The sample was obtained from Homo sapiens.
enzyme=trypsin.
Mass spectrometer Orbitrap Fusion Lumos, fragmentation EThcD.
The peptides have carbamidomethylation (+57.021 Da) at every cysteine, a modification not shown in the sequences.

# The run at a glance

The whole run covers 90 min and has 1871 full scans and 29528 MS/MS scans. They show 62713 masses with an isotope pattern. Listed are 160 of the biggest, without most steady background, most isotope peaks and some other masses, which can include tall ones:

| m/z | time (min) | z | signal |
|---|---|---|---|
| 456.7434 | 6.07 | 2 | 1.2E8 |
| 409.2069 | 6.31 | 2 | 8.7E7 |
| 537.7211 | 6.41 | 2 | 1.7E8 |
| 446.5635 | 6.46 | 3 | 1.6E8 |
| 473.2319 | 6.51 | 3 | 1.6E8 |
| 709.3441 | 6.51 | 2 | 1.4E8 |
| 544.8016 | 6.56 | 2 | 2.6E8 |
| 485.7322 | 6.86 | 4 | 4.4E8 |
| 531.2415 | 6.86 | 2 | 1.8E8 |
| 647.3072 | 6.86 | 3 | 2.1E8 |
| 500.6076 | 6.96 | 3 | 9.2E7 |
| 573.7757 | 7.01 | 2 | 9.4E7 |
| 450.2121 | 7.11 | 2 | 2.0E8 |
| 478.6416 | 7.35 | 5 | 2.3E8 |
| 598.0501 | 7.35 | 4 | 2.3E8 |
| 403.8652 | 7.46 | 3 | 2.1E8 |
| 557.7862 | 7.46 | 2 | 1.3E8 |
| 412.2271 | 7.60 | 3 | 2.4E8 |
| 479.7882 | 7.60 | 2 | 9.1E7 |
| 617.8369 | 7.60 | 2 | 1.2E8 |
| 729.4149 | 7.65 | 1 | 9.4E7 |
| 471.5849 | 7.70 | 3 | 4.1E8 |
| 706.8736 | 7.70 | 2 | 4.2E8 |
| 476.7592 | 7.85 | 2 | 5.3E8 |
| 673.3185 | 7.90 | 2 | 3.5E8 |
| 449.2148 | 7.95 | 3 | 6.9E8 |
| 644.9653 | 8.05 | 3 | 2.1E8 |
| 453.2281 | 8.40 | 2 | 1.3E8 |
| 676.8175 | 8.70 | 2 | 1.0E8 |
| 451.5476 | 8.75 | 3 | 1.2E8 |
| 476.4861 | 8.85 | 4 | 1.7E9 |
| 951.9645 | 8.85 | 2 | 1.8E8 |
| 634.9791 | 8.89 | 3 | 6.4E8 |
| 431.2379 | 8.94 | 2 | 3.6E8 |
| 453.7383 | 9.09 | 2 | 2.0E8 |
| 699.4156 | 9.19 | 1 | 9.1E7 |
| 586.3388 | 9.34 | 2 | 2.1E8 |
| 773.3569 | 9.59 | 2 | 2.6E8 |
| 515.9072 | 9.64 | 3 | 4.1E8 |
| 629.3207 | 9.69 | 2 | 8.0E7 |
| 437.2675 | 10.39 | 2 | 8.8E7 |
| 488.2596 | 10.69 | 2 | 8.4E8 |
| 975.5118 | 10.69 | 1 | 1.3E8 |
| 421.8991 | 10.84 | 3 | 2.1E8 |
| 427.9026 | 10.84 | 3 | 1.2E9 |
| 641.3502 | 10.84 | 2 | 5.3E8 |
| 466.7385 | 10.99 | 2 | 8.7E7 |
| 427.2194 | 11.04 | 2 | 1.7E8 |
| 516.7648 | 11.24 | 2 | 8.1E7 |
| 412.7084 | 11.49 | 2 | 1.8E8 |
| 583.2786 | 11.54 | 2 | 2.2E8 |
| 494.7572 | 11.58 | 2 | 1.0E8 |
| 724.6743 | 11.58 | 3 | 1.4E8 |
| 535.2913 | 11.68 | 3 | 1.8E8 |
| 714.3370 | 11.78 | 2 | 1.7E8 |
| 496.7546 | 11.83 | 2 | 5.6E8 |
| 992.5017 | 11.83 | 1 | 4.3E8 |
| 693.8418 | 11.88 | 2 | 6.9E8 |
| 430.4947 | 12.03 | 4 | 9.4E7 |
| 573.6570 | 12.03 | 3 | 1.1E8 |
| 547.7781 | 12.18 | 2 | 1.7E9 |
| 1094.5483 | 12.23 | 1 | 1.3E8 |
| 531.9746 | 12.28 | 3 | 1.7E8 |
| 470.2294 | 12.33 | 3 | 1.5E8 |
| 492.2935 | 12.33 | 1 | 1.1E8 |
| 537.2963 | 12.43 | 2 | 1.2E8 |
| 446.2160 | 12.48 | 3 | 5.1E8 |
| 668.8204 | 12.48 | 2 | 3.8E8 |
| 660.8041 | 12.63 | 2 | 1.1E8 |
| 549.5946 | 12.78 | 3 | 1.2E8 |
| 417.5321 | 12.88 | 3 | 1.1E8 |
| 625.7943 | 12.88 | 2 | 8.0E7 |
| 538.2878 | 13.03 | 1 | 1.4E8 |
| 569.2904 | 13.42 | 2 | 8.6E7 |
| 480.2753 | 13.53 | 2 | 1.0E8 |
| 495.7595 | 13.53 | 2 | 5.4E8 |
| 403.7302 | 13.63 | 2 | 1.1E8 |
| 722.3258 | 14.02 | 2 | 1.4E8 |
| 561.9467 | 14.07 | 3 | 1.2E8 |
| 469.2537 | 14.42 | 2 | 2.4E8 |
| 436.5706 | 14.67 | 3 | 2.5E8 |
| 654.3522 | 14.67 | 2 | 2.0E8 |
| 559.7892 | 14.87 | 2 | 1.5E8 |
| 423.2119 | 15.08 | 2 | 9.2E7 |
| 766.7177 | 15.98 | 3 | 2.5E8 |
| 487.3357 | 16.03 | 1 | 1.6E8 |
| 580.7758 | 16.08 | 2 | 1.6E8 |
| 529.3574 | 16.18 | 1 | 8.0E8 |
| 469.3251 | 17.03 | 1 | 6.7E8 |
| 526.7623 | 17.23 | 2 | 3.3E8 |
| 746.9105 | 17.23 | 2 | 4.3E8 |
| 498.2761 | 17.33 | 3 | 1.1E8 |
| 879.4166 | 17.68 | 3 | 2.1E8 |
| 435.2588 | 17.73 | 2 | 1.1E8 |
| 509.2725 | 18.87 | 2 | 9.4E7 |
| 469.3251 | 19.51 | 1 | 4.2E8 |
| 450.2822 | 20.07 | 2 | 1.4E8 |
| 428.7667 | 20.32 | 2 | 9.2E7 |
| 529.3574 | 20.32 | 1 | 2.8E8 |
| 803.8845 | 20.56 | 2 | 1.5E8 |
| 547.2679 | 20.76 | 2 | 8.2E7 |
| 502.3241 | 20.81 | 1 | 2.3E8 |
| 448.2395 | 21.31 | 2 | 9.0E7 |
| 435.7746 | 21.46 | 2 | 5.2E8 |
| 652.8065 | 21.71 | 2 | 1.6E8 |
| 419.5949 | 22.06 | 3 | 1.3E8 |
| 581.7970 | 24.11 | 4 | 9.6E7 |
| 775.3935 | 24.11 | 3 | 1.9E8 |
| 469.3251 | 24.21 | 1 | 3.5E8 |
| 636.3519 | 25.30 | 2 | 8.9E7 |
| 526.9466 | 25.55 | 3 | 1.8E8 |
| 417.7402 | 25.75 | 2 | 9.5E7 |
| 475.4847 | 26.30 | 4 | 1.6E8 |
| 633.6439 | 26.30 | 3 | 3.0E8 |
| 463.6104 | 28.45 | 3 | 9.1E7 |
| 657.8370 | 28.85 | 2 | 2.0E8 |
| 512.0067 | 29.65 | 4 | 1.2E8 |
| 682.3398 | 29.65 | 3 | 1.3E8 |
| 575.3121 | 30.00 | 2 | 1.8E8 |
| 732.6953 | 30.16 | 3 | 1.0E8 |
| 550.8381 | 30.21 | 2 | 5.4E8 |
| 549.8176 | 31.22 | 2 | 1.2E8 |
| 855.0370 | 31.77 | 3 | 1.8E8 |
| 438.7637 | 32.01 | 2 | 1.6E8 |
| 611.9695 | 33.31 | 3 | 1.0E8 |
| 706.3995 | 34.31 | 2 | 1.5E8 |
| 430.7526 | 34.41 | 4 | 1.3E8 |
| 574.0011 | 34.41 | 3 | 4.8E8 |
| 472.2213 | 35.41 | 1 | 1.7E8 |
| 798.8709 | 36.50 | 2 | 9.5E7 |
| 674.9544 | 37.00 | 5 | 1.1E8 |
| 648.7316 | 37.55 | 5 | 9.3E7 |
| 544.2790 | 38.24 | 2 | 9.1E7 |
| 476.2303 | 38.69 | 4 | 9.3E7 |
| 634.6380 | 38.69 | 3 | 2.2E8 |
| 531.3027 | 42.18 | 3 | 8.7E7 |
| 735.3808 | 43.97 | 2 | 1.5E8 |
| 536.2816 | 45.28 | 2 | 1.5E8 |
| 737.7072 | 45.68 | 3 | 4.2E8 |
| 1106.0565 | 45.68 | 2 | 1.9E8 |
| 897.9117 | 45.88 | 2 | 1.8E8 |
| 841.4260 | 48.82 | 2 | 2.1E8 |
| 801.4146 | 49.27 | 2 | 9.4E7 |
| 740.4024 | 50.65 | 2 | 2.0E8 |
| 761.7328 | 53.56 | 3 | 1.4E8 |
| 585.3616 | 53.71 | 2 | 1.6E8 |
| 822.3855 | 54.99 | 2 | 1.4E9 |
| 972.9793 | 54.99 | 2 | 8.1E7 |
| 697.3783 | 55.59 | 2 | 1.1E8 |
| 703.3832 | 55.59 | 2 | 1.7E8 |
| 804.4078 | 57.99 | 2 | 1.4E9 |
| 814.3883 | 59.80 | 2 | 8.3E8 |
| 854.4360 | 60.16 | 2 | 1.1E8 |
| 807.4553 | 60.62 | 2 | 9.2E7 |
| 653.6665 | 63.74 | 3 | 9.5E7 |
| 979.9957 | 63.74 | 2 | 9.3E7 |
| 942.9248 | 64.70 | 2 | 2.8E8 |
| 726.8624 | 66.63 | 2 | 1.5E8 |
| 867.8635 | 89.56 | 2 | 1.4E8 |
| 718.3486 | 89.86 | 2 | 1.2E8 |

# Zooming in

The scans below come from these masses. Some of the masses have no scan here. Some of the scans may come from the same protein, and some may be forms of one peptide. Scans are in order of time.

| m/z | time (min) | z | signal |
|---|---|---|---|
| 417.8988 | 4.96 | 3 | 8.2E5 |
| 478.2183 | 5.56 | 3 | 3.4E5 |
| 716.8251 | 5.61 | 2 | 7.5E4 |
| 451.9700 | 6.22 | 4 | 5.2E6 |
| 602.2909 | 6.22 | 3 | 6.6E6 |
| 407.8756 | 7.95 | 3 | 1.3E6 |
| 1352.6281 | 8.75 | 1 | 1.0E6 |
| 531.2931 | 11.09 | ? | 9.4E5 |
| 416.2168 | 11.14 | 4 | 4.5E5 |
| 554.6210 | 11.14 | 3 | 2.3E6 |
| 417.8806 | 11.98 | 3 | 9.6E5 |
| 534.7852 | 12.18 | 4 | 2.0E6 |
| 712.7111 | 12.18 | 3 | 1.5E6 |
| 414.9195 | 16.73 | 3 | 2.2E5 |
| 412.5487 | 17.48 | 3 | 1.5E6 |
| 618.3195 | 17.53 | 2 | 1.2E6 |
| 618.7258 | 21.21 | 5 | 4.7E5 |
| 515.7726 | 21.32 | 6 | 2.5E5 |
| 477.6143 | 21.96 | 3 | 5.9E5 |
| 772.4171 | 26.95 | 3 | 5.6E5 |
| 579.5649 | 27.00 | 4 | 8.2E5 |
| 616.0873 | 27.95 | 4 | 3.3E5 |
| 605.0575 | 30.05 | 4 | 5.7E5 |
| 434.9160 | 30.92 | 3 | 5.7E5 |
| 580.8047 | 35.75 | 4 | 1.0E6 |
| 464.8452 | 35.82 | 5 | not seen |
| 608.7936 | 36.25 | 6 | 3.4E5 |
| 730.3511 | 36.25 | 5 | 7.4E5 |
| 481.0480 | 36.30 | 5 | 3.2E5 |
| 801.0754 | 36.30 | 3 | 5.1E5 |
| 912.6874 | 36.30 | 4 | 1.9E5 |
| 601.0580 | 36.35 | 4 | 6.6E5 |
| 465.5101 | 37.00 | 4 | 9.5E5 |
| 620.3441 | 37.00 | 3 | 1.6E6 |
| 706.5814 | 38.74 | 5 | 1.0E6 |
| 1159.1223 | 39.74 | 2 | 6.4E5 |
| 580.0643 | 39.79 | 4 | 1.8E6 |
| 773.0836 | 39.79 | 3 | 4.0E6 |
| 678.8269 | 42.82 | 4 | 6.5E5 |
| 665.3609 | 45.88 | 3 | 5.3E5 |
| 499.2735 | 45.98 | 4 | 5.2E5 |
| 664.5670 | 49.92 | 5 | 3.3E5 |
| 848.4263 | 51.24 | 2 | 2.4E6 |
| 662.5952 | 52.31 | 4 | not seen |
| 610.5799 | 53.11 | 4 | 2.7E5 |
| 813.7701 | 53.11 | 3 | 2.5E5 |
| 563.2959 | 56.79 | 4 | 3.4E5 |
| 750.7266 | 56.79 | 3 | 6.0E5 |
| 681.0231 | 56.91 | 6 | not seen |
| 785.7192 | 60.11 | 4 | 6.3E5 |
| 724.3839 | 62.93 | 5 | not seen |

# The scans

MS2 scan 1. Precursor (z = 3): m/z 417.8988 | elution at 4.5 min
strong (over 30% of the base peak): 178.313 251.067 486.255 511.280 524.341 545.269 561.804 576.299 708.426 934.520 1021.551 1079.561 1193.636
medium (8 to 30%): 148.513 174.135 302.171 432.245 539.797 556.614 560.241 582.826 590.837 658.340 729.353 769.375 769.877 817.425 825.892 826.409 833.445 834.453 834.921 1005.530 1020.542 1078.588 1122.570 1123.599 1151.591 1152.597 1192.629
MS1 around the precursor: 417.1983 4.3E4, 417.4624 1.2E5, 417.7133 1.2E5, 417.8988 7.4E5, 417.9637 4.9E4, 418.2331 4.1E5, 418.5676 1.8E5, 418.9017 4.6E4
Explained peaks: 174.135: c1, 432.245: y4, 511.280: c9++, 524.341: c4, 545.269: z5, 561.804: c10++, 658.340: y6, 708.426: c6, 729.353: z7, 826.409: z8, 934.520: c8, 1020.542: c9-H, 1021.551: c9, 1079.561: z10
Sequence: RRPPSPEPSTK
Conf.: very high
Next best: n/a

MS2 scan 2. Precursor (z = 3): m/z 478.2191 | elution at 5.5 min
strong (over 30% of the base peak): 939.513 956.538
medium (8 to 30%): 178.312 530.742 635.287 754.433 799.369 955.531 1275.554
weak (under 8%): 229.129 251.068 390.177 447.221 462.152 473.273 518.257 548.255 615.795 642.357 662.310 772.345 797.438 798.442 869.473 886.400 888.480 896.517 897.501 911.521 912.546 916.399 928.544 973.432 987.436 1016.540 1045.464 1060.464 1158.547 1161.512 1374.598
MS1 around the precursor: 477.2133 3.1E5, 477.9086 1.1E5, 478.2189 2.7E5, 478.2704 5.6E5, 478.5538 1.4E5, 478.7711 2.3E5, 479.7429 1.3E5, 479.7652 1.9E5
Explained peaks: 447.221: c5, 518.257: c6, 530.742: y11++, 548.255: z5, 615.795: y13++, 635.287: z6, 662.310: c8, 772.345: z7, 799.369: c9, 886.400: c10, 916.399: z9, 973.432: c11, 987.436: z10, 1045.464: z11+H, 1158.547: z12+H, 1161.512: c13, 1275.554: c14
Sequence: SDGLGASGHSSSTNR
Conf.: very high
Next best: n/a

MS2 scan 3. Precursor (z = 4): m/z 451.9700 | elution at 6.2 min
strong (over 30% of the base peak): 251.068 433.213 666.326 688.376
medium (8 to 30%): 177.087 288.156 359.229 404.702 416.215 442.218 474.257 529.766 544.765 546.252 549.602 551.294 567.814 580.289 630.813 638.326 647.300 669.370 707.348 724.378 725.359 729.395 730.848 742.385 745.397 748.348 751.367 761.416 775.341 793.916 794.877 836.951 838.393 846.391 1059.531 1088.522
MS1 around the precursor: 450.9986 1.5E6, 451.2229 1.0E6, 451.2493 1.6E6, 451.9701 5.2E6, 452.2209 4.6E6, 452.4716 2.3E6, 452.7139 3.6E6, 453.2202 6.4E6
Explained peaks: 529.766: z9++, 544.765: c11++, 546.252: c6, 549.602: y15+++, 580.289: z10++, 630.813: z11++, 647.300: c7, 666.326: c13++, 730.848: c14++, 748.348: c8, 751.367: z14++, 794.877: c15++, 838.393: c16++, 1059.531: z9+H, 1088.522: c11
Sequence: SAEGPSTTKPDDKEQSK
Conf.: very high
Next best: n/a

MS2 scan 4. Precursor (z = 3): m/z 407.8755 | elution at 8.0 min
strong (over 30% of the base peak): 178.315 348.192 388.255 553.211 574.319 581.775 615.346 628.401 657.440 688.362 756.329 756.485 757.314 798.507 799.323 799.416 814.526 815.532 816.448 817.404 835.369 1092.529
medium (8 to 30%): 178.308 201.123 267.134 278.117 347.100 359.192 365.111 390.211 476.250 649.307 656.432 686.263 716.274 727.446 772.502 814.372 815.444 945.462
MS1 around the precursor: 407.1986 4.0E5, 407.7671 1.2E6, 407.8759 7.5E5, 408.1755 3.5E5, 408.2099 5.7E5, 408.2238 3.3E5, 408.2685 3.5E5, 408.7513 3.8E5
Explained peaks: 388.255: c3, 574.319: c5, 649.307: z5, 688.362: c6, 817.404: c7, 835.369: z7, 945.462: c8, 1092.529: c9
Sequence: LKEEGNEQFK
Conf.: very high
Next best: n/a

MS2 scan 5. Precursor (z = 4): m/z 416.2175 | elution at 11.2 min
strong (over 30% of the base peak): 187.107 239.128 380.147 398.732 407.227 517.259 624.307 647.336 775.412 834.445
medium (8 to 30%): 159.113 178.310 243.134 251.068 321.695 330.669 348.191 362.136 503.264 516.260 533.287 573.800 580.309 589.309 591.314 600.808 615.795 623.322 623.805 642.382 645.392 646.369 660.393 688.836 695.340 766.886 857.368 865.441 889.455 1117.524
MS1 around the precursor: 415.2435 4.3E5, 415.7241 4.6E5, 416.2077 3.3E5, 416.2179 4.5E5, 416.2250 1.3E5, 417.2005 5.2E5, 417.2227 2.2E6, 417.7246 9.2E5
Explained peaks: 516.260: b4, 517.259: y8++, 533.287: c4, 573.800: y9++, 646.369: c5, 688.836: c11++, 695.340: z11++, 766.886: c12++, 775.412: c6, 889.455: c7
Sequence: KQQMLENQMEVRK
Conf.: very high
Next best: n/a

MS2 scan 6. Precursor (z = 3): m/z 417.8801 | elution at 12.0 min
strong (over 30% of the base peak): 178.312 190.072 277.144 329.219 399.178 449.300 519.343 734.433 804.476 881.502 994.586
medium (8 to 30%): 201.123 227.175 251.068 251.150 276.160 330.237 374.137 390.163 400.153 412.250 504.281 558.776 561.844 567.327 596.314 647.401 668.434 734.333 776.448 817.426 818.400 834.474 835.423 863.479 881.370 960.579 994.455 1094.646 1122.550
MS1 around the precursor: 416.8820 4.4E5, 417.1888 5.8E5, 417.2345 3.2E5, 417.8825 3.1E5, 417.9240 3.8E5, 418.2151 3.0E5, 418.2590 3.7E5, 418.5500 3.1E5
Explained peaks: 390.163: c3, 504.281: y9++, 734.333: c7, 776.448: z7, 863.479: z8, 881.370: c8, 994.455: c9, 1122.550: c10
Sequence: DEQSAVSM[+15.9949]LKK
Conf.: high
Next best: n/a

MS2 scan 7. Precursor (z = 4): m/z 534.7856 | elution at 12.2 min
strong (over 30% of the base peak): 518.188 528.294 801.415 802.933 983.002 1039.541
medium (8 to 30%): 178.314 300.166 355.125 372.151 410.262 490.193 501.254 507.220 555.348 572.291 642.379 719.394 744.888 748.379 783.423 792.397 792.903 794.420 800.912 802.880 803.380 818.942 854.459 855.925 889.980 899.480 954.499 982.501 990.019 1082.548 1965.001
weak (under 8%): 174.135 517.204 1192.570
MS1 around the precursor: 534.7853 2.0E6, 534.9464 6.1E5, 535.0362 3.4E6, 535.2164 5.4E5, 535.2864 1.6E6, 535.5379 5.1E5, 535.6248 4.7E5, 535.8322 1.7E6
Explained peaks: 174.135: c1, 410.262: b3, 501.254: z5, 528.294: c8++, 555.348: c4, 572.291: z6, 642.379: c5, 719.394: c11++, 748.379: z13++, 783.423: c12++, 818.942: c13++, 854.459: c14++, 855.925: z15++, 889.980: c15++, 899.480: c7, 954.499: c16++, 982.501: z17++, 983.002: z17++ isotope, 990.019: c17++, 1082.548: z10, 1965.001: z17+H
Sequence: RRPQSQERWPVQAAAEAR
Conf.: very high
Next best: n/a

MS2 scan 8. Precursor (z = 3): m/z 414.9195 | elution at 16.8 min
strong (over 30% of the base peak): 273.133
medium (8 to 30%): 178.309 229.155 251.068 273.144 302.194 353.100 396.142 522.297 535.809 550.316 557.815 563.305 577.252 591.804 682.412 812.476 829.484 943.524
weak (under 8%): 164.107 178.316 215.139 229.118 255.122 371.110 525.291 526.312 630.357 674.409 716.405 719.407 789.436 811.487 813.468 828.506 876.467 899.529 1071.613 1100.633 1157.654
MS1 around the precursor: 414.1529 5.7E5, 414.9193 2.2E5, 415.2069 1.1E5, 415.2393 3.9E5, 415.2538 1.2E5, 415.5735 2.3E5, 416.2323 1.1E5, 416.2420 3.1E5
Explained peaks: 716.405: z7, 789.436: y8, 899.529: c10
Sequence: AGLVIGKGGETIK
Conf.: high
Next best: n/a

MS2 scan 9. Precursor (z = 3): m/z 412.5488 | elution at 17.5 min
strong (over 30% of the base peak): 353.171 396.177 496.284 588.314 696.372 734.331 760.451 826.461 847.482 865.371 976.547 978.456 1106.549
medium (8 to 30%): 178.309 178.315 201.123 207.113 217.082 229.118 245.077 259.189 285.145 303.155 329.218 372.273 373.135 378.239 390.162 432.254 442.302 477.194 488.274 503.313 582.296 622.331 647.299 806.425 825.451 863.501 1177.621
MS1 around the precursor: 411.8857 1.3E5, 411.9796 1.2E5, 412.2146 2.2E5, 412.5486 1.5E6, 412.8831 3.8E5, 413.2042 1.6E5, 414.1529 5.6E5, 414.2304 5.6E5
Against scan 6, the neutral mass is about 15.99 Da lighter. Shared peaks include scan 6's c3 and c7. Shifted by that mass, divided by the ion's charge: that scan's c8 to 865.371, c9 to 978.456, c10 to 1106.549, y9++ to 496.284, z7 to 760.451.
Explained peaks: 217.082: a2, 245.077: b2, 259.189: z2, 372.273: z3, 373.135: b3, 390.162: c3, 432.254: y8++, 477.194: c4, 488.274: z9++, 496.284: y9++, 503.313: z4, 647.299: c6, 734.331: c7, 760.451: z7, 847.482: z8, 863.501: y8, 865.371: c8, 976.547: z9+H, 978.456: c9, 1106.549: c10
Sequence: DEQSAVSMLKK
Conf.: very high
Next best: n/a

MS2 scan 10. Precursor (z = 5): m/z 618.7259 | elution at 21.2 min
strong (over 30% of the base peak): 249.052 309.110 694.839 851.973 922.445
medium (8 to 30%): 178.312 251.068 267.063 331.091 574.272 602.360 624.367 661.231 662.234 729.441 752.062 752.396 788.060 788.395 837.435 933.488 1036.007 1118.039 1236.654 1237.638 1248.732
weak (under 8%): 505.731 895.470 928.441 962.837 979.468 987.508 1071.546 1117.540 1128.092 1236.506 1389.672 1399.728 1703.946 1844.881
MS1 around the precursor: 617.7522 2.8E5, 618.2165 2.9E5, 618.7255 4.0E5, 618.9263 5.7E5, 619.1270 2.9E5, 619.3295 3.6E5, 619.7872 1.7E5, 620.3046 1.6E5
Explained peaks: 624.367: z10++, 694.839: c12++, 729.441: z6, 752.062: z19+++, 752.396: z19+++ isotope, 788.060: c20+++, 788.395: c20+++ isotope, 837.435: c7, 851.973: z14++, 922.445: c16++, 979.468: c17++, 987.508: c25+++, 1036.007: c18++, 1071.546: c9, 1117.540: c19++, 1118.039: c19++ isotope, 1248.732: z10+H, 1703.946: z14+H
Sequence: TSLPHFHHPETSRPDSNIYKKPPIYK
Conf.: high
Next best: n/a

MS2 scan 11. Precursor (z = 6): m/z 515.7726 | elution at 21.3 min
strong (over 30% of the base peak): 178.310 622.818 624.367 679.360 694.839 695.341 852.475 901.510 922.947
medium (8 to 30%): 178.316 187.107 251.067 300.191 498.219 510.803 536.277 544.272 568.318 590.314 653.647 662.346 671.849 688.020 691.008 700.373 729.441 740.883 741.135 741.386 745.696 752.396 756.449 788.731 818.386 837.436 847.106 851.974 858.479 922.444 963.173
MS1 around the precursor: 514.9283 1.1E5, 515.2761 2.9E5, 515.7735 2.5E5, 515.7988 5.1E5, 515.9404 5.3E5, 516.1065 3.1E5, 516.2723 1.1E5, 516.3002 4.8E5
The same neutral mass as scan 10, in a different charge state and at about the same time. The peaks in common include scan 10's c7, c12++, c16++, z6, z10++ and z14++.
Explained peaks: 510.803: z8++, 536.277: b5, 568.318: z14+++, 624.367: z10++, 679.360: y17+++, 691.008: c18+++, 694.839: c12++, 695.341: c12++ isotope, 700.373: c6, 729.441: z6, 837.436: c7, 851.974: z14++, 852.475: z14++ isotope, 922.444: c16++, 922.947: c16++ isotope
Sequence: TSLPHFHHPETSRPDSNIYKKPPIYK
Conf.: high
Next best: n/a

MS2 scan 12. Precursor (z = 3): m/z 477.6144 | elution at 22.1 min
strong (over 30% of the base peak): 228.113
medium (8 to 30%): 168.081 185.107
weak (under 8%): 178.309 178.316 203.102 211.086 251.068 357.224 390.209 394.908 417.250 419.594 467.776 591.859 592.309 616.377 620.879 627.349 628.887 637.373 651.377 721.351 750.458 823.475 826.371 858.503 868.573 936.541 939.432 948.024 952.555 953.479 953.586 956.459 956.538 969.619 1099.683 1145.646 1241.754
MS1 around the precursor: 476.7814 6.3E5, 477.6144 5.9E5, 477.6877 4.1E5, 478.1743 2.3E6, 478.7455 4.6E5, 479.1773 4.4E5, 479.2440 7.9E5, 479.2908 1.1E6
Explained peaks: 394.908: y10+++, 591.859: y10++, 651.377: c11++, 1145.646: c10
Sequence: FTPPAFIRPTRK
Conf.: high
Next best: n/a

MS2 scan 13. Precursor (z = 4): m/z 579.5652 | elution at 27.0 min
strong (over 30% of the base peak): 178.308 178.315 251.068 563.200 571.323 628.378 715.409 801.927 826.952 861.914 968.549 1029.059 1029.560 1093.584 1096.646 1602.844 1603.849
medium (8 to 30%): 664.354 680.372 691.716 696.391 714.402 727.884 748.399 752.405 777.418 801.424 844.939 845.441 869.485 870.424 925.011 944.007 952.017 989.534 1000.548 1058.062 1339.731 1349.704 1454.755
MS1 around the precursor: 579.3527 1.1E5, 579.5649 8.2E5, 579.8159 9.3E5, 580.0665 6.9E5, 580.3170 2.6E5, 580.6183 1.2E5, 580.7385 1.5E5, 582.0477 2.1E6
Explained peaks: 628.378: c6, 664.354: z6, 680.372: y6, 691.716: y20+++, 714.402: c7-H, 715.409: c7, 727.884: c14++, 777.418: c15++, 801.424: z15++, 826.952: c16++, 844.939: z16++, 845.441: z16++ isotope, 869.485: c9, 925.011: c18++, 944.007: z18++, 952.017: y18++, 968.549: c10, 989.534: c19++, 1000.548: z19++, 1029.059: z20++, 1029.560: z20++ isotope, 1058.062: c20++, 1093.584: c21++, 1096.646: c11, 1339.731: c13, 1349.704: z12+H, 1454.755: c14, 1602.844: z15+H, 1603.849: z15+H isotope
Sequence: NQGLVVSGPVKDQDVVVPEHAK
Conf.: very high
Next best: n/a

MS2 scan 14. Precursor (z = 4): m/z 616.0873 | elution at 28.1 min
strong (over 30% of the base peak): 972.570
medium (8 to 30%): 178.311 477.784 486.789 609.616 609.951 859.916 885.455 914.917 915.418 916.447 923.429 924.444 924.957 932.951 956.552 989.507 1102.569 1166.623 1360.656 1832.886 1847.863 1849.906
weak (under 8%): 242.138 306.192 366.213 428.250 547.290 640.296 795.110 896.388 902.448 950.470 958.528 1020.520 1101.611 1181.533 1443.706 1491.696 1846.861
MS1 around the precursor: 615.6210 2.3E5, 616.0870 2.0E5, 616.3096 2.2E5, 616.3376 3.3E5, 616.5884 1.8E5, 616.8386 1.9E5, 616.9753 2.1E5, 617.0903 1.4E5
Explained peaks: 547.290: c5, 915.418: b17-H2O++, 924.444: b17++, 932.951: c17++, 958.528: z17++, 989.507: c18++, 1102.569: c20++, 1166.623: c21++, 1181.533: c11, 1847.863: b17
Sequence: M[+15.9949]PLATSTDHGHNLQTVQLLIKK
Conf.: high
Next best: n/a

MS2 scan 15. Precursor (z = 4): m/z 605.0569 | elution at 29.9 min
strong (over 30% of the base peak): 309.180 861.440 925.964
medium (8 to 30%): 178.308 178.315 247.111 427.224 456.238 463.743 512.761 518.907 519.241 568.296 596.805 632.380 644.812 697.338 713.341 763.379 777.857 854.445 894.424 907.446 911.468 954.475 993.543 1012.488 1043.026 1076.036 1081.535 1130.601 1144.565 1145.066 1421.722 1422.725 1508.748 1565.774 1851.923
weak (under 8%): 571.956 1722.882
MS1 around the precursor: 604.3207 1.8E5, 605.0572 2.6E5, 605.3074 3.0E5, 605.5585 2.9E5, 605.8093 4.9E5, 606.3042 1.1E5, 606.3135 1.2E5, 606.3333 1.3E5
Explained peaks: 247.111: int(M[+15.9949]V), 427.224: z7++, 463.743: y8++, 568.296: z5, 632.380: c6, 644.812: z11++, 697.338: z6, 713.341: z12++, 763.379: c20+++, 854.445: z7+H, 861.440: c15++, 911.468: z8+H, 925.964: c16++, 954.475: c17++, 993.543: c9, 1076.036: c19++, 1130.601: c10, 1144.565: c20++, 1145.066: c20++ isotope, 1421.722: c12, 1422.725: c12 isotope, 1508.748: c13, 1565.774: c14
Sequence: AM[+15.9949]VALIDVFHQYSGREGDKHK
Conf.: very high
Next best: n/a

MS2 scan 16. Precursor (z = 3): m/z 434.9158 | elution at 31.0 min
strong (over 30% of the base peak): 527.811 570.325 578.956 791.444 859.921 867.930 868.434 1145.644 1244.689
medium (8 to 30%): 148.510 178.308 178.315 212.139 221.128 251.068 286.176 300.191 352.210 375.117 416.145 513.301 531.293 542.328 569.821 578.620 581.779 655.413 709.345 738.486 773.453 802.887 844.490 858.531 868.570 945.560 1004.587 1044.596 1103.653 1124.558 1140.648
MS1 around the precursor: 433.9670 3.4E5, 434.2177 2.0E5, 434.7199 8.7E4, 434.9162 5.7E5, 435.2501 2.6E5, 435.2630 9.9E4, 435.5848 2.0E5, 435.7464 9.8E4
Compared with scan 12, this peptide measures about 128.10 Da lighter. The peaks in common include scan 12's c10. Shifted by that mass, divided by the ion's charge: scan 12's y10++ to 527.811 (y9++ here), y10+++ to 352.210 (y9+++ here).
Explained peaks: 221.128: a2, 352.210: y9+++, 513.301: z4, 527.811: y9++, 531.293: c5, 569.821: y10-NH3++, 570.325: z10++, 773.453: z6, 791.444: c7, 844.490: z7, 1044.596: c9, 1140.648: z10+H, 1145.644: c10
Sequence: FTPPAFIRPTR
Conf.: very high
Next best: n/a

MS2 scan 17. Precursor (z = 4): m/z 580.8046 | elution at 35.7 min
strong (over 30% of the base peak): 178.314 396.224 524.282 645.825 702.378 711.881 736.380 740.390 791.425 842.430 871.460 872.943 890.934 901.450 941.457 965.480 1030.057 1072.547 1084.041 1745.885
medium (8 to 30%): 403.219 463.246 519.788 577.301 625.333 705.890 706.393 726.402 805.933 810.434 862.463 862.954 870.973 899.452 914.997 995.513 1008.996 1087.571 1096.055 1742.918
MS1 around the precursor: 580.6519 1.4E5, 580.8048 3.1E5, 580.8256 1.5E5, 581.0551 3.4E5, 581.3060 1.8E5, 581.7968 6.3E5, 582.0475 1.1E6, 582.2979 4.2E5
Explained peaks: 577.301: c5, 625.333: z11++, 711.881: c12++, 740.390: c13++, 791.425: z14++, 842.430: z7, 899.452: z8, 914.997: c16++, 1072.547: c9, 1096.055: c19++, 1742.918: y15-H2O
Sequence: MDLVTYFGKRPPGVLHCTTK
Conf.: high
Next best: n/a

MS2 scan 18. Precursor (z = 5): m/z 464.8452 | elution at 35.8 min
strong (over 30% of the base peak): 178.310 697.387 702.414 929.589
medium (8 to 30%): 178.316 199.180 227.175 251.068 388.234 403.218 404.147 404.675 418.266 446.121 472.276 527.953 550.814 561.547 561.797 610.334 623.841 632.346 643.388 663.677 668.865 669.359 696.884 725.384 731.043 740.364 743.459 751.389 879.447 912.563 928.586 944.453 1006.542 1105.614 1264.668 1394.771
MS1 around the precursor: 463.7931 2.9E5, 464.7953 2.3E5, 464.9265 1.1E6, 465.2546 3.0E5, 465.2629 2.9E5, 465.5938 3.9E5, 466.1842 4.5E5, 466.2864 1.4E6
Explained peaks: 527.953: z14+++, 610.334: c16+++, 663.677: c17+++, 697.387: y12++, 731.043: c19+++, 740.364: c6, 944.453: c8
Sequence: MDLVTYFGKRPPGVLHCTTK
Conf.: moderate
Next best: n/a

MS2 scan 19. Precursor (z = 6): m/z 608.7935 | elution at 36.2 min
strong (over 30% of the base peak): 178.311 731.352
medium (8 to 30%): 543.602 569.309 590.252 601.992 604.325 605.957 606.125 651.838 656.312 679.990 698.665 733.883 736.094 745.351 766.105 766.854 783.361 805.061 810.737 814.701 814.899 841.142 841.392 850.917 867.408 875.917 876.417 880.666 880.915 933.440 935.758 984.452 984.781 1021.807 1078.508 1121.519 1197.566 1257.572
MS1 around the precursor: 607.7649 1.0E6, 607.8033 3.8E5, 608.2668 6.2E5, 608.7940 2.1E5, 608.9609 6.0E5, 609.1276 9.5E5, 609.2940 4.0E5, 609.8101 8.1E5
Explained peaks: 543.602: y15+++, 604.325: z11++, 605.957: precursor-NH3^6, 606.125: precursor-NH3^6 isotope, 651.838: c12++, 698.665: c20+++, 745.351: y21+++, 814.701: c23+++, 814.899: y15++, 867.408: b16++, 875.917: c16++, 876.417: c16++ isotope, 984.452: c28+++, 984.781: c28+++ isotope, 1121.519: c32+++, 1197.566: y33+++
Sequence: GLTEGLHGFHVHEFGDNTAGCTSAGPHFNPLSRK
Conf.: high
Next best: n/a

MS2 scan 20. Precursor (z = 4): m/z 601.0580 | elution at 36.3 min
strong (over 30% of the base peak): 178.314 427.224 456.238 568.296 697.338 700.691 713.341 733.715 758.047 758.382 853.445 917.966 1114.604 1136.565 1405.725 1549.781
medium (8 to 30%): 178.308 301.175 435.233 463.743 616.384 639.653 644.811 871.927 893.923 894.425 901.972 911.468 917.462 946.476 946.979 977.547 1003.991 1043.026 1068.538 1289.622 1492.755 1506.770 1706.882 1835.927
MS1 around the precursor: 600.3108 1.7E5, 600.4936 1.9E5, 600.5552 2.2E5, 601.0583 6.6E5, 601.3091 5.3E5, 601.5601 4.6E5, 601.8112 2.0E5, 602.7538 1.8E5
Relative to scan 15, this peptide measures about 16.00 Da lighter. Recurring here: that scan's y8++, z5, z6, z7++, z11++ and z12++. Shifted by that mass: scan 15's c6 to 616.384, c9 to 977.547, c10 to 1114.604, c12 to 1405.725, c13 to 1492.755.
Explained peaks: 427.224: z7++, 435.233: y7++, 463.743: y8++, 568.296: z5, 616.384: c6, 644.811: z11++, 697.338: z6, 700.691: y18+++, 713.341: z12++, 733.715: y19+++, 758.047: c20+++, 758.382: c20+++ isotope, 853.445: z7, 893.923: z15++, 894.425: z15++ isotope, 911.468: z8+H, 917.966: c16++, 946.476: c17++, 946.979: c17++ isotope, 977.547: c9, 1003.991: c18++, 1114.604: c10, 1136.565: c20++, 1289.622: z11+H, 1405.725: c12, 1492.755: c13, 1549.781: c14
Sequence: AMVALIDVFHQYSGREGDKHK
Conf.: very high
Next best: n/a

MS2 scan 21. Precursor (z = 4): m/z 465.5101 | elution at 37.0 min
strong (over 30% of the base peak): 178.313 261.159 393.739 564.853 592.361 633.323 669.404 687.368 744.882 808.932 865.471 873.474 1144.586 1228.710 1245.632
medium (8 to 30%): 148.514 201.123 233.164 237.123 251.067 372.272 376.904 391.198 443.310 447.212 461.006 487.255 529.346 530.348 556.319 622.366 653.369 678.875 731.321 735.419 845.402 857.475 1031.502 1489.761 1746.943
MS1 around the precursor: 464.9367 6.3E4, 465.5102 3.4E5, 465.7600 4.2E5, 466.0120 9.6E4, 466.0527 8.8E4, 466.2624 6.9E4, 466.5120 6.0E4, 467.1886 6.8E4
Explained peaks: 233.164: int(FL-CO), 261.159: int(FL), 372.272: z3, 376.904: y10+++, 391.198: c3, 461.006: precursor-H2O++++, 487.255: b4, 564.853: y10++, 622.366: y11++, 633.323: c5, 678.875: z12++, 687.368: c12++, 731.321: b6, 735.419: z13++, 744.882: c13++, 808.932: c14++, 845.402: c7, 865.471: c15++, 873.474: z15++, 1031.502: c9, 1144.586: c10, 1228.710: z11+H, 1245.632: c11, 1746.943: z15+H
Sequence: PEFLEDPSVLTKDKLK
Conf.: very high
Next best: n/a

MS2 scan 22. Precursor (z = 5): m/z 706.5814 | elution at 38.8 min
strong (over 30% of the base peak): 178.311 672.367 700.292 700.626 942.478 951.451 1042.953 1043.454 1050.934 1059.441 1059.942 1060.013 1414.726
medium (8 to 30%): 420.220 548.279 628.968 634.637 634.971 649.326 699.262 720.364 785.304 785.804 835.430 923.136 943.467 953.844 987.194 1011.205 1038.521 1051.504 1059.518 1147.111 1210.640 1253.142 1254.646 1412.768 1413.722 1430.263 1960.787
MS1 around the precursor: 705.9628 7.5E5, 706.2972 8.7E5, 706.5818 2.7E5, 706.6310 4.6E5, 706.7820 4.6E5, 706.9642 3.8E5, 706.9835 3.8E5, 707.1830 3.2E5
Explained peaks: 672.367: c7, 987.194: z28+++, 1210.640: c24++
Sequence: TQGPVATEPDKDQGSVVPGLLKGQGPMVQEPLKK
Conf.: low
Next best: n/a

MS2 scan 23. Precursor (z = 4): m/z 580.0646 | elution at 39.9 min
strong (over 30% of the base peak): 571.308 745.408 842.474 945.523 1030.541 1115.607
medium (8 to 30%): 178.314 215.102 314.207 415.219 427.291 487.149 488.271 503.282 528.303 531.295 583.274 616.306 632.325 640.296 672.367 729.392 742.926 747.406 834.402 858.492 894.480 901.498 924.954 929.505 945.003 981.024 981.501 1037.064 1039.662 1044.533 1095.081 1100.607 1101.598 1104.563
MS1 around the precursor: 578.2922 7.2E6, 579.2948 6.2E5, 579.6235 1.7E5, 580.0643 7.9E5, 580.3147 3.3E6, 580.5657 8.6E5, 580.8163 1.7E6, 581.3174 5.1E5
Explained peaks: 531.295: c5, 571.308: int(PLATST), 583.274: c11++, 640.296: c12++, 742.926: z13++, 834.402: c8, 894.480: z16++, 924.954: c17++, 945.003: z17++, 981.501: c18++, 1037.064: z19++, 1039.662: z9
Sequence: MPLATSTDHGHNLQTVQLLIK
Conf.: high
Next best: n/a
Looks chimeric with: VDSLLENLEK/2 at m/z 580.31, with 215.102: b2, 415.219: b4, 503.282: y4, 528.303: b5, 632.325: y5, 745.408: y6, 858.492: y7, 945.523: y8

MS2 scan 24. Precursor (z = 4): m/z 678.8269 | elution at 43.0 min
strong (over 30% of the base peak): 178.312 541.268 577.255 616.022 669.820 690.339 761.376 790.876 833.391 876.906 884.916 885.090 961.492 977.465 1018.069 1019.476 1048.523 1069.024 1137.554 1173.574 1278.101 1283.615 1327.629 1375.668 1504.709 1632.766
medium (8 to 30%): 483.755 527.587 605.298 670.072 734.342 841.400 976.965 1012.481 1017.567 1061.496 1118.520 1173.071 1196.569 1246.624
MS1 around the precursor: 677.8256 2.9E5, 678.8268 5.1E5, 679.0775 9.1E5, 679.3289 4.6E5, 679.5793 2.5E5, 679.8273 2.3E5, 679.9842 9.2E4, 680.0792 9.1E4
Explained peaks: 483.755: z7++, 527.587: y12+++, 541.268: z8++, 577.255: c5, 605.298: z9++, 669.820: z10++, 690.339: c6, 734.342: z11++, 761.376: c7, 790.876: y12++, 833.391: z13++, 841.400: y13++, 876.906: z14++, 884.916: y14++, 961.492: c9, 976.965: z16++, 977.465: z16++ isotope, 1012.481: z17++, 1048.523: c10, 1061.496: c19++, 1069.024: z18++, 1118.520: c20++, 1137.554: z19++, 1173.071: z20++, 1173.574: z20++ isotope, 1196.569: c21++, 1246.624: c12, 1278.101: c22++, 1375.668: c13, 1504.709: c14, 1632.766: c15
Sequence: MYGAHLASISTPEEQDFINNRYR
Conf.: very high
Next best: n/a

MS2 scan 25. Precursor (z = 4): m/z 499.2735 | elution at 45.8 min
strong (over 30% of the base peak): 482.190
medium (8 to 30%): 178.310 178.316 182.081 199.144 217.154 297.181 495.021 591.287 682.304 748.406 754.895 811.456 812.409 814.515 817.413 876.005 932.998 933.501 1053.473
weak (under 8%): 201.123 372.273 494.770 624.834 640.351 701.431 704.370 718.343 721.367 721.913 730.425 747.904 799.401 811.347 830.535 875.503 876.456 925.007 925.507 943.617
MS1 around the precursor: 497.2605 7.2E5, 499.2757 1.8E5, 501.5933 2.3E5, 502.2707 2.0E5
Explained peaks: 372.273: z3, 494.770: precursor-H2O++++, 495.021: precursor-NH3++++, 591.287: c9++, 682.304: c5, 701.431: z6, 704.370: c11++, 721.913: z12++, 754.895: c12++, 811.347: c6, 811.456: y13++, 812.409: c13++, 814.515: z7, 830.535: y7, 875.503: y14++, 876.005: y14++ isotope, 876.456: c14++, 925.007: z15++, 925.507: z15++ isotope, 943.617: z8+H, 1053.473: c8
Sequence: EDKYEEEIKILTDKLK
Conf.: very high
Next best: n/a

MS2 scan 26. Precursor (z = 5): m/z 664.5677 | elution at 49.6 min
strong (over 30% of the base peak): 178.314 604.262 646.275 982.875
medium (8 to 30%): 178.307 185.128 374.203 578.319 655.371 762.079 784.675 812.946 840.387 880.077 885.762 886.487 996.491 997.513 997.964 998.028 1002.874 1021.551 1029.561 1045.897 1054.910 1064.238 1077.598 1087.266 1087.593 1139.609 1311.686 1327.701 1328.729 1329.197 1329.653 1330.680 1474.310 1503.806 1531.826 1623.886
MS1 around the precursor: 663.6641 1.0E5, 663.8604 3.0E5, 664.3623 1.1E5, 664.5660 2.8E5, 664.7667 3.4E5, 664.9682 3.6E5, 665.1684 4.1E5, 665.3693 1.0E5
Explained peaks: 185.128: b2, 374.203: c4, 655.371: c7, 762.079: y20+++, 982.875: z27+++, 1029.561: c21++
Sequence: IAGDAPLQGVLGGALTIPCHVHYLRPPPSRR
Conf.: low
Next best: n/a

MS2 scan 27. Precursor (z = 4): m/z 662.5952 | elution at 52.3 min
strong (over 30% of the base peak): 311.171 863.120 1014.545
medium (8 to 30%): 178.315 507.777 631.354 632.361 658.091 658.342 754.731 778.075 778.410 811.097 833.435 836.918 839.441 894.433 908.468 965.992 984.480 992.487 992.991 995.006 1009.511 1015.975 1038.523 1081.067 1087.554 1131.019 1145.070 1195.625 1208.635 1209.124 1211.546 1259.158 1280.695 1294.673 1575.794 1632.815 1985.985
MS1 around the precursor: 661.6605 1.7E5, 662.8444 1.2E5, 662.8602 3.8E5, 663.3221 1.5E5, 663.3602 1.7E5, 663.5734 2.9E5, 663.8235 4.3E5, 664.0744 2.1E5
Explained peaks: 507.777: y10-H2O++, 631.354: z6, 632.361: z6+H, 658.091: precursor-H2O++++, 658.342: precursor-NH3++++, 778.075: y23+++, 778.410: y23+++ isotope, 811.097: y24+++, 833.435: c8, 839.441: z25+++, 908.468: z18++, 965.992: c19++, 992.487: b20-NH3++, 1009.511: c20++, 1087.554: c22++, 1145.070: c23++, 1209.124: c24++, 1575.794: c15, 1632.815: c16
Sequence: DTVATQLSEAVDATRGAVQSGVDKTK
Conf.: high
Next best: n/a

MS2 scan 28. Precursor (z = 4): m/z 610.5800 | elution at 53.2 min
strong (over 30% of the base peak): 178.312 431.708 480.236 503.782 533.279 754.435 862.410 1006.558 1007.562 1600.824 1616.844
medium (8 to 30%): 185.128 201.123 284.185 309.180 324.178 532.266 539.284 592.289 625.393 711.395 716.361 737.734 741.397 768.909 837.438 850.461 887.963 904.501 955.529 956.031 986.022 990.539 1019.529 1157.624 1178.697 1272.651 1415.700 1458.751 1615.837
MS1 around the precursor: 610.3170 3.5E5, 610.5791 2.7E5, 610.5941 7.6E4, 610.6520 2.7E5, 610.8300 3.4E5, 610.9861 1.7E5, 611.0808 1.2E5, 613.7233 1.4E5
Explained peaks: 201.123: a2, 711.395: c13++, 737.734: y20+++, 741.397: c7, 768.909: c14++, 850.461: z15++, 887.963: c16++, 904.501: z8, 955.529: z17++, 956.031: z17++ isotope, 986.022: c18++, 1019.529: z9, 1178.697: c11
Sequence: DLGPMIPLPVKDQDHTVPEPLK
Conf.: high
Next best: n/a

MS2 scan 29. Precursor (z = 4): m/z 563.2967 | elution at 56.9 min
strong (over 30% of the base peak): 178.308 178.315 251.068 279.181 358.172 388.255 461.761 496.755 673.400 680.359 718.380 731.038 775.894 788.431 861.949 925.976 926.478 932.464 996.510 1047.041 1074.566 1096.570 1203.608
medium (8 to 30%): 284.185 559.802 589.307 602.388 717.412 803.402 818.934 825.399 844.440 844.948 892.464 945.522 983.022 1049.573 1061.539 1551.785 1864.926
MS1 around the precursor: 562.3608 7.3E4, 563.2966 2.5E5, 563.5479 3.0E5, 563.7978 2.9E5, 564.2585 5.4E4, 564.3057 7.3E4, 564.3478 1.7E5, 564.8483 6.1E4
Explained peaks: 388.255: c3, 589.307: z9++, 602.388: c5, 680.359: c11++, 717.412: c6, 718.380: y11++, 775.894: y12++, 825.399: z13++, 861.949: c14++, 892.464: z7, 925.976: c15++, 926.478: c15++ isotope, 932.464: z15++, 945.522: c8, 996.510: z16++, 1047.041: c17++, 1049.573: z8+H, 1074.566: c9, 1203.608: c10, 1864.926: z15+H
Sequence: LEKTIDDLEERLYSQLER
Conf.: very high
Next best: n/a

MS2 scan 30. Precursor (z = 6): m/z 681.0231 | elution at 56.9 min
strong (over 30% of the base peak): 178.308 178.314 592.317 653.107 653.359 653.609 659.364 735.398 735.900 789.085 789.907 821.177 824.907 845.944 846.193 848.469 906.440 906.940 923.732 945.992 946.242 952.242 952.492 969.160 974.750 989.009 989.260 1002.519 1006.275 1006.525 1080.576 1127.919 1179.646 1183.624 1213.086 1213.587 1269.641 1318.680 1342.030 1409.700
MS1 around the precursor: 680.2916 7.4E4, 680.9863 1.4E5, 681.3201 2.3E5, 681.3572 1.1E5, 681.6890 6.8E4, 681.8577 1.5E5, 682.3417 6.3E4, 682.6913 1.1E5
Explained peaks: 1080.576: c11, 1179.646: c12, 1213.086: c24++, 1213.587: c24++ isotope, 1409.700: c14
Sequence: VADALTNAVAHVDDM[+15.9949]PNALSALSDLHAHKLRVDPVNFK
Conf.: low
Next best: n/a

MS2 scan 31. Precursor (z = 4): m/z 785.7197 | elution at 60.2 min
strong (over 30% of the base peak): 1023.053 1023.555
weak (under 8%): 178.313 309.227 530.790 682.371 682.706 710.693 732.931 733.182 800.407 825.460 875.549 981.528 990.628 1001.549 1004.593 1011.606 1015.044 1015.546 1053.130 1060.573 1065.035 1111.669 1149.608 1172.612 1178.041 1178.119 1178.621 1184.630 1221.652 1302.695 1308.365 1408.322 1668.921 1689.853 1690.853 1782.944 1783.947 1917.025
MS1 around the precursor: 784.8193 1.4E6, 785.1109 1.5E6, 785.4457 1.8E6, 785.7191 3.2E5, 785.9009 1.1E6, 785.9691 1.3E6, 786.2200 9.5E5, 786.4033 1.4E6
Explained peaks: 1011.606: y19++, 1053.130: z20++, 1111.669: c20++, 1178.621: y11
Sequence: IVPEPLKNQVPIVPVPLKDQDPLVPVPAK
Conf.: low
Next best: n/a

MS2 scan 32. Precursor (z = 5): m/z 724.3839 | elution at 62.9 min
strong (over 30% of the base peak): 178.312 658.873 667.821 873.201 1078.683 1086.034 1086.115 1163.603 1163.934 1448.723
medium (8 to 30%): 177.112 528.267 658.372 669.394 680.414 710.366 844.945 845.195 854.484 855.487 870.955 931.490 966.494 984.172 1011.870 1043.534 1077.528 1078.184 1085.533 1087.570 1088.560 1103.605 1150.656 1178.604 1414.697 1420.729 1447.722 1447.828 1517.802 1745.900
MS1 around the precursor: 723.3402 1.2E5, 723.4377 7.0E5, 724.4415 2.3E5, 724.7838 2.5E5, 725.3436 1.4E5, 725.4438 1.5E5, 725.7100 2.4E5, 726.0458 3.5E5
Explained peaks: 669.394: c6, 870.955: c16++, 931.490: c25+++, 984.172: z26+++, 1011.870: c27+++, 1043.534: c10, 1150.656: z10, 1163.603: c31+++, 1163.934: c31+++ isotope, 1414.697: c13
Sequence: LEPQIASASEYAHRGLDKLEENLPILQQPTEK
Conf.: high
Next best: n/a

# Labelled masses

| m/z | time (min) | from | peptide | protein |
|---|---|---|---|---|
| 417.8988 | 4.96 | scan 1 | RRPPSPEPSTK | SPTBN1 |
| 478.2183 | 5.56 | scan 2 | SDGLGASGHSSSTNR | BTBD8 |
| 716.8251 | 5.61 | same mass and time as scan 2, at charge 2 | SDGLGASGHSSSTNR | BTBD8 |
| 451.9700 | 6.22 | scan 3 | SAEGPSTTKPDDKEQSK | MAP6 |
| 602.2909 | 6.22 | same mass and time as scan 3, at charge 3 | SAEGPSTTKPDDKEQSK | MAP6 |
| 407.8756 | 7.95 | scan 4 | LKEEGNEQFK | TTC1 |
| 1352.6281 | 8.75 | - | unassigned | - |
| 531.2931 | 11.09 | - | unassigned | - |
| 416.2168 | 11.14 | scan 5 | KQQMLENQMEVRK | SPTBN1 |
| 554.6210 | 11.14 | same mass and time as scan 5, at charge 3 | KQQMLENQMEVRK | SPTBN1 |
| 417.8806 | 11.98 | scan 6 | DEQSAVSM[+15.9949]LKK | SPTBN1 |
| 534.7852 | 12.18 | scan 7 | RRPQSQERWPVQAAAEAR | MAP6 |
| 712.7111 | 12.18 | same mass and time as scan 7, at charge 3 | RRPQSQERWPVQAAAEAR | MAP6 |
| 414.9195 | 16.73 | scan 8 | AGLVIGKGGETIK | KHSRP (or a close relative) |
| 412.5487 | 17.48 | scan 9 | DEQSAVSMLKK | SPTBN1 |
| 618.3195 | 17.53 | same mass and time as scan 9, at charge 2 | DEQSAVSMLKK | SPTBN1 |
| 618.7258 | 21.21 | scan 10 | TSLPHFHHPETSRPDSNIYKKPPIYK | DMTN |
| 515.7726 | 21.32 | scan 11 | TSLPHFHHPETSRPDSNIYKKPPIYK | DMTN |
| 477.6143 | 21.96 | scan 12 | FTPPAFIRPTRK | PHF24 |
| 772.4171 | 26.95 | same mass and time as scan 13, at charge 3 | NQGLVVSGPVKDQDVVVPEHAK | MAP6 |
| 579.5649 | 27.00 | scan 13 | NQGLVVSGPVKDQDVVVPEHAK | MAP6 |
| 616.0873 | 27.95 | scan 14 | M[+15.9949]PLATSTDHGHNLQTVQLLIKK | SPTBN1 |
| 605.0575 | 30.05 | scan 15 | AM[+15.9949]VALIDVFHQYSGREGDKHK | S100B |
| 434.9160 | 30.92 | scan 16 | FTPPAFIRPTR | PHF24 |
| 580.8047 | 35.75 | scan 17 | MDLVTYFGKRPPGVLHCTTK | CNP |
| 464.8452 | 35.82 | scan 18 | MDLVTYFGKRPPGVLHCTTK (uncertain) | CNP, if the peptide is right |
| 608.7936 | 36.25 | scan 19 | GLTEGLHGFHVHEFGDNTAGCTSAGPHFNPLSRK | SOD1 |
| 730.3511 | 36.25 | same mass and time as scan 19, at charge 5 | GLTEGLHGFHVHEFGDNTAGCTSAGPHFNPLSRK | SOD1 |
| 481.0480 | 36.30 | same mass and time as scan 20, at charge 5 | AMVALIDVFHQYSGREGDKHK | S100B |
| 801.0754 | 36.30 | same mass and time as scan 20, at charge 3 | AMVALIDVFHQYSGREGDKHK | S100B |
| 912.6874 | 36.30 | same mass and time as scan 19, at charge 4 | GLTEGLHGFHVHEFGDNTAGCTSAGPHFNPLSRK | SOD1 |
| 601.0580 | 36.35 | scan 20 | AMVALIDVFHQYSGREGDKHK | S100B |
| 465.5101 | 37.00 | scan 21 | PEFLEDPSVLTKDKLK | TMPO |
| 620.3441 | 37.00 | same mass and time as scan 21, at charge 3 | PEFLEDPSVLTKDKLK | TMPO |
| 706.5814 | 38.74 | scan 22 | TQGPVATEPDKDQGSVVPGLLKGQGPMVQEPLKK (uncertain) | MAP6, if the peptide is right |
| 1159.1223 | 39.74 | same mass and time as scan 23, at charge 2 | MPLATSTDHGHNLQTVQLLIK | SPTBN1 |
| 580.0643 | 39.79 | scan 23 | MPLATSTDHGHNLQTVQLLIK | SPTBN1 |
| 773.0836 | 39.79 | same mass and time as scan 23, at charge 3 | MPLATSTDHGHNLQTVQLLIK | SPTBN1 |
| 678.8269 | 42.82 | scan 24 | MYGAHLASISTPEEQDFINNRYR | BCAN |
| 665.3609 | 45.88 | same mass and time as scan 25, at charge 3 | EDKYEEEIKILTDKLK | TPM3 (or a close relative) |
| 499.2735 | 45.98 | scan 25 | EDKYEEEIKILTDKLK | TPM3 (or a close relative) |
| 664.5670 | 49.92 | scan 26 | IAGDAPLQGVLGGALTIPCHVHYLRPPPSRR (uncertain) | BCAN, if the peptide is right |
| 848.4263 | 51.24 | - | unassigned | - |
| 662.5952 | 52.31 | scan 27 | DTVATQLSEAVDATRGAVQSGVDKTK | PLIN3 |
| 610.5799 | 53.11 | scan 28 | DLGPMIPLPVKDQDHTVPEPLK | MAP6 |
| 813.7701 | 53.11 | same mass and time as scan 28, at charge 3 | DLGPMIPLPVKDQDHTVPEPLK | MAP6 |
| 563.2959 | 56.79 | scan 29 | LEKTIDDLEERLYSQLER | a variant or close relative of TPM3 |
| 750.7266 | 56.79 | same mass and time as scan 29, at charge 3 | LEKTIDDLEERLYSQLER | a variant or close relative of TPM3 |
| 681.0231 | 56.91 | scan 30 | VADALTNAVAHVDDM[+15.9949]PNALSALSDLHAHKLRVDPVNFK (uncertain) | HBA1 (or a close relative), if the peptide is right |
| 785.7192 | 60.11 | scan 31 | IVPEPLKNQVPIVPVPLKDQDPLVPVPAK (uncertain) | MAP6, if the peptide is right |
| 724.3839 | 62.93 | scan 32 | LEPQIASASEYAHRGLDKLEENLPILQQPTEK | PLIN3 |

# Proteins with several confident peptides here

- Scans 1, 5, 6, 9, 14 and 23: 5 peptides of Spectrin beta chain, non-erythrocytic 1 (SPTBN1, Q01082). These scans cover residues 1421-1433, 1505-1526, 1623-1633 and 2098-2108 of its 2364 residues.
- Scans 3, 7, 13 and 28: 4 peptides of Microtubule-associated protein 6 (MAP6, Q96JE9). These scans cover residues 196-213, 412-428, 495-516 and 671-692 of its 813 residues. Scans 22 and 31 may belong here too.
- Scans 12 and 16: 2 peptides of PHD finger protein 24 (PHF24, Q9UPV7). These scans cover residues 99-110 of its 400 residues.
- Scans 25 and 29: 2 peptides of Isoform 2 of Tropomyosin alpha-3 chain (TPM3, P06753-2) or of its close relatives.
- Scans 27 and 32: 2 peptides of Perilipin-3 (PLIN3, O60664). These scans cover residues 85-116 and 141-166 of its 434 residues.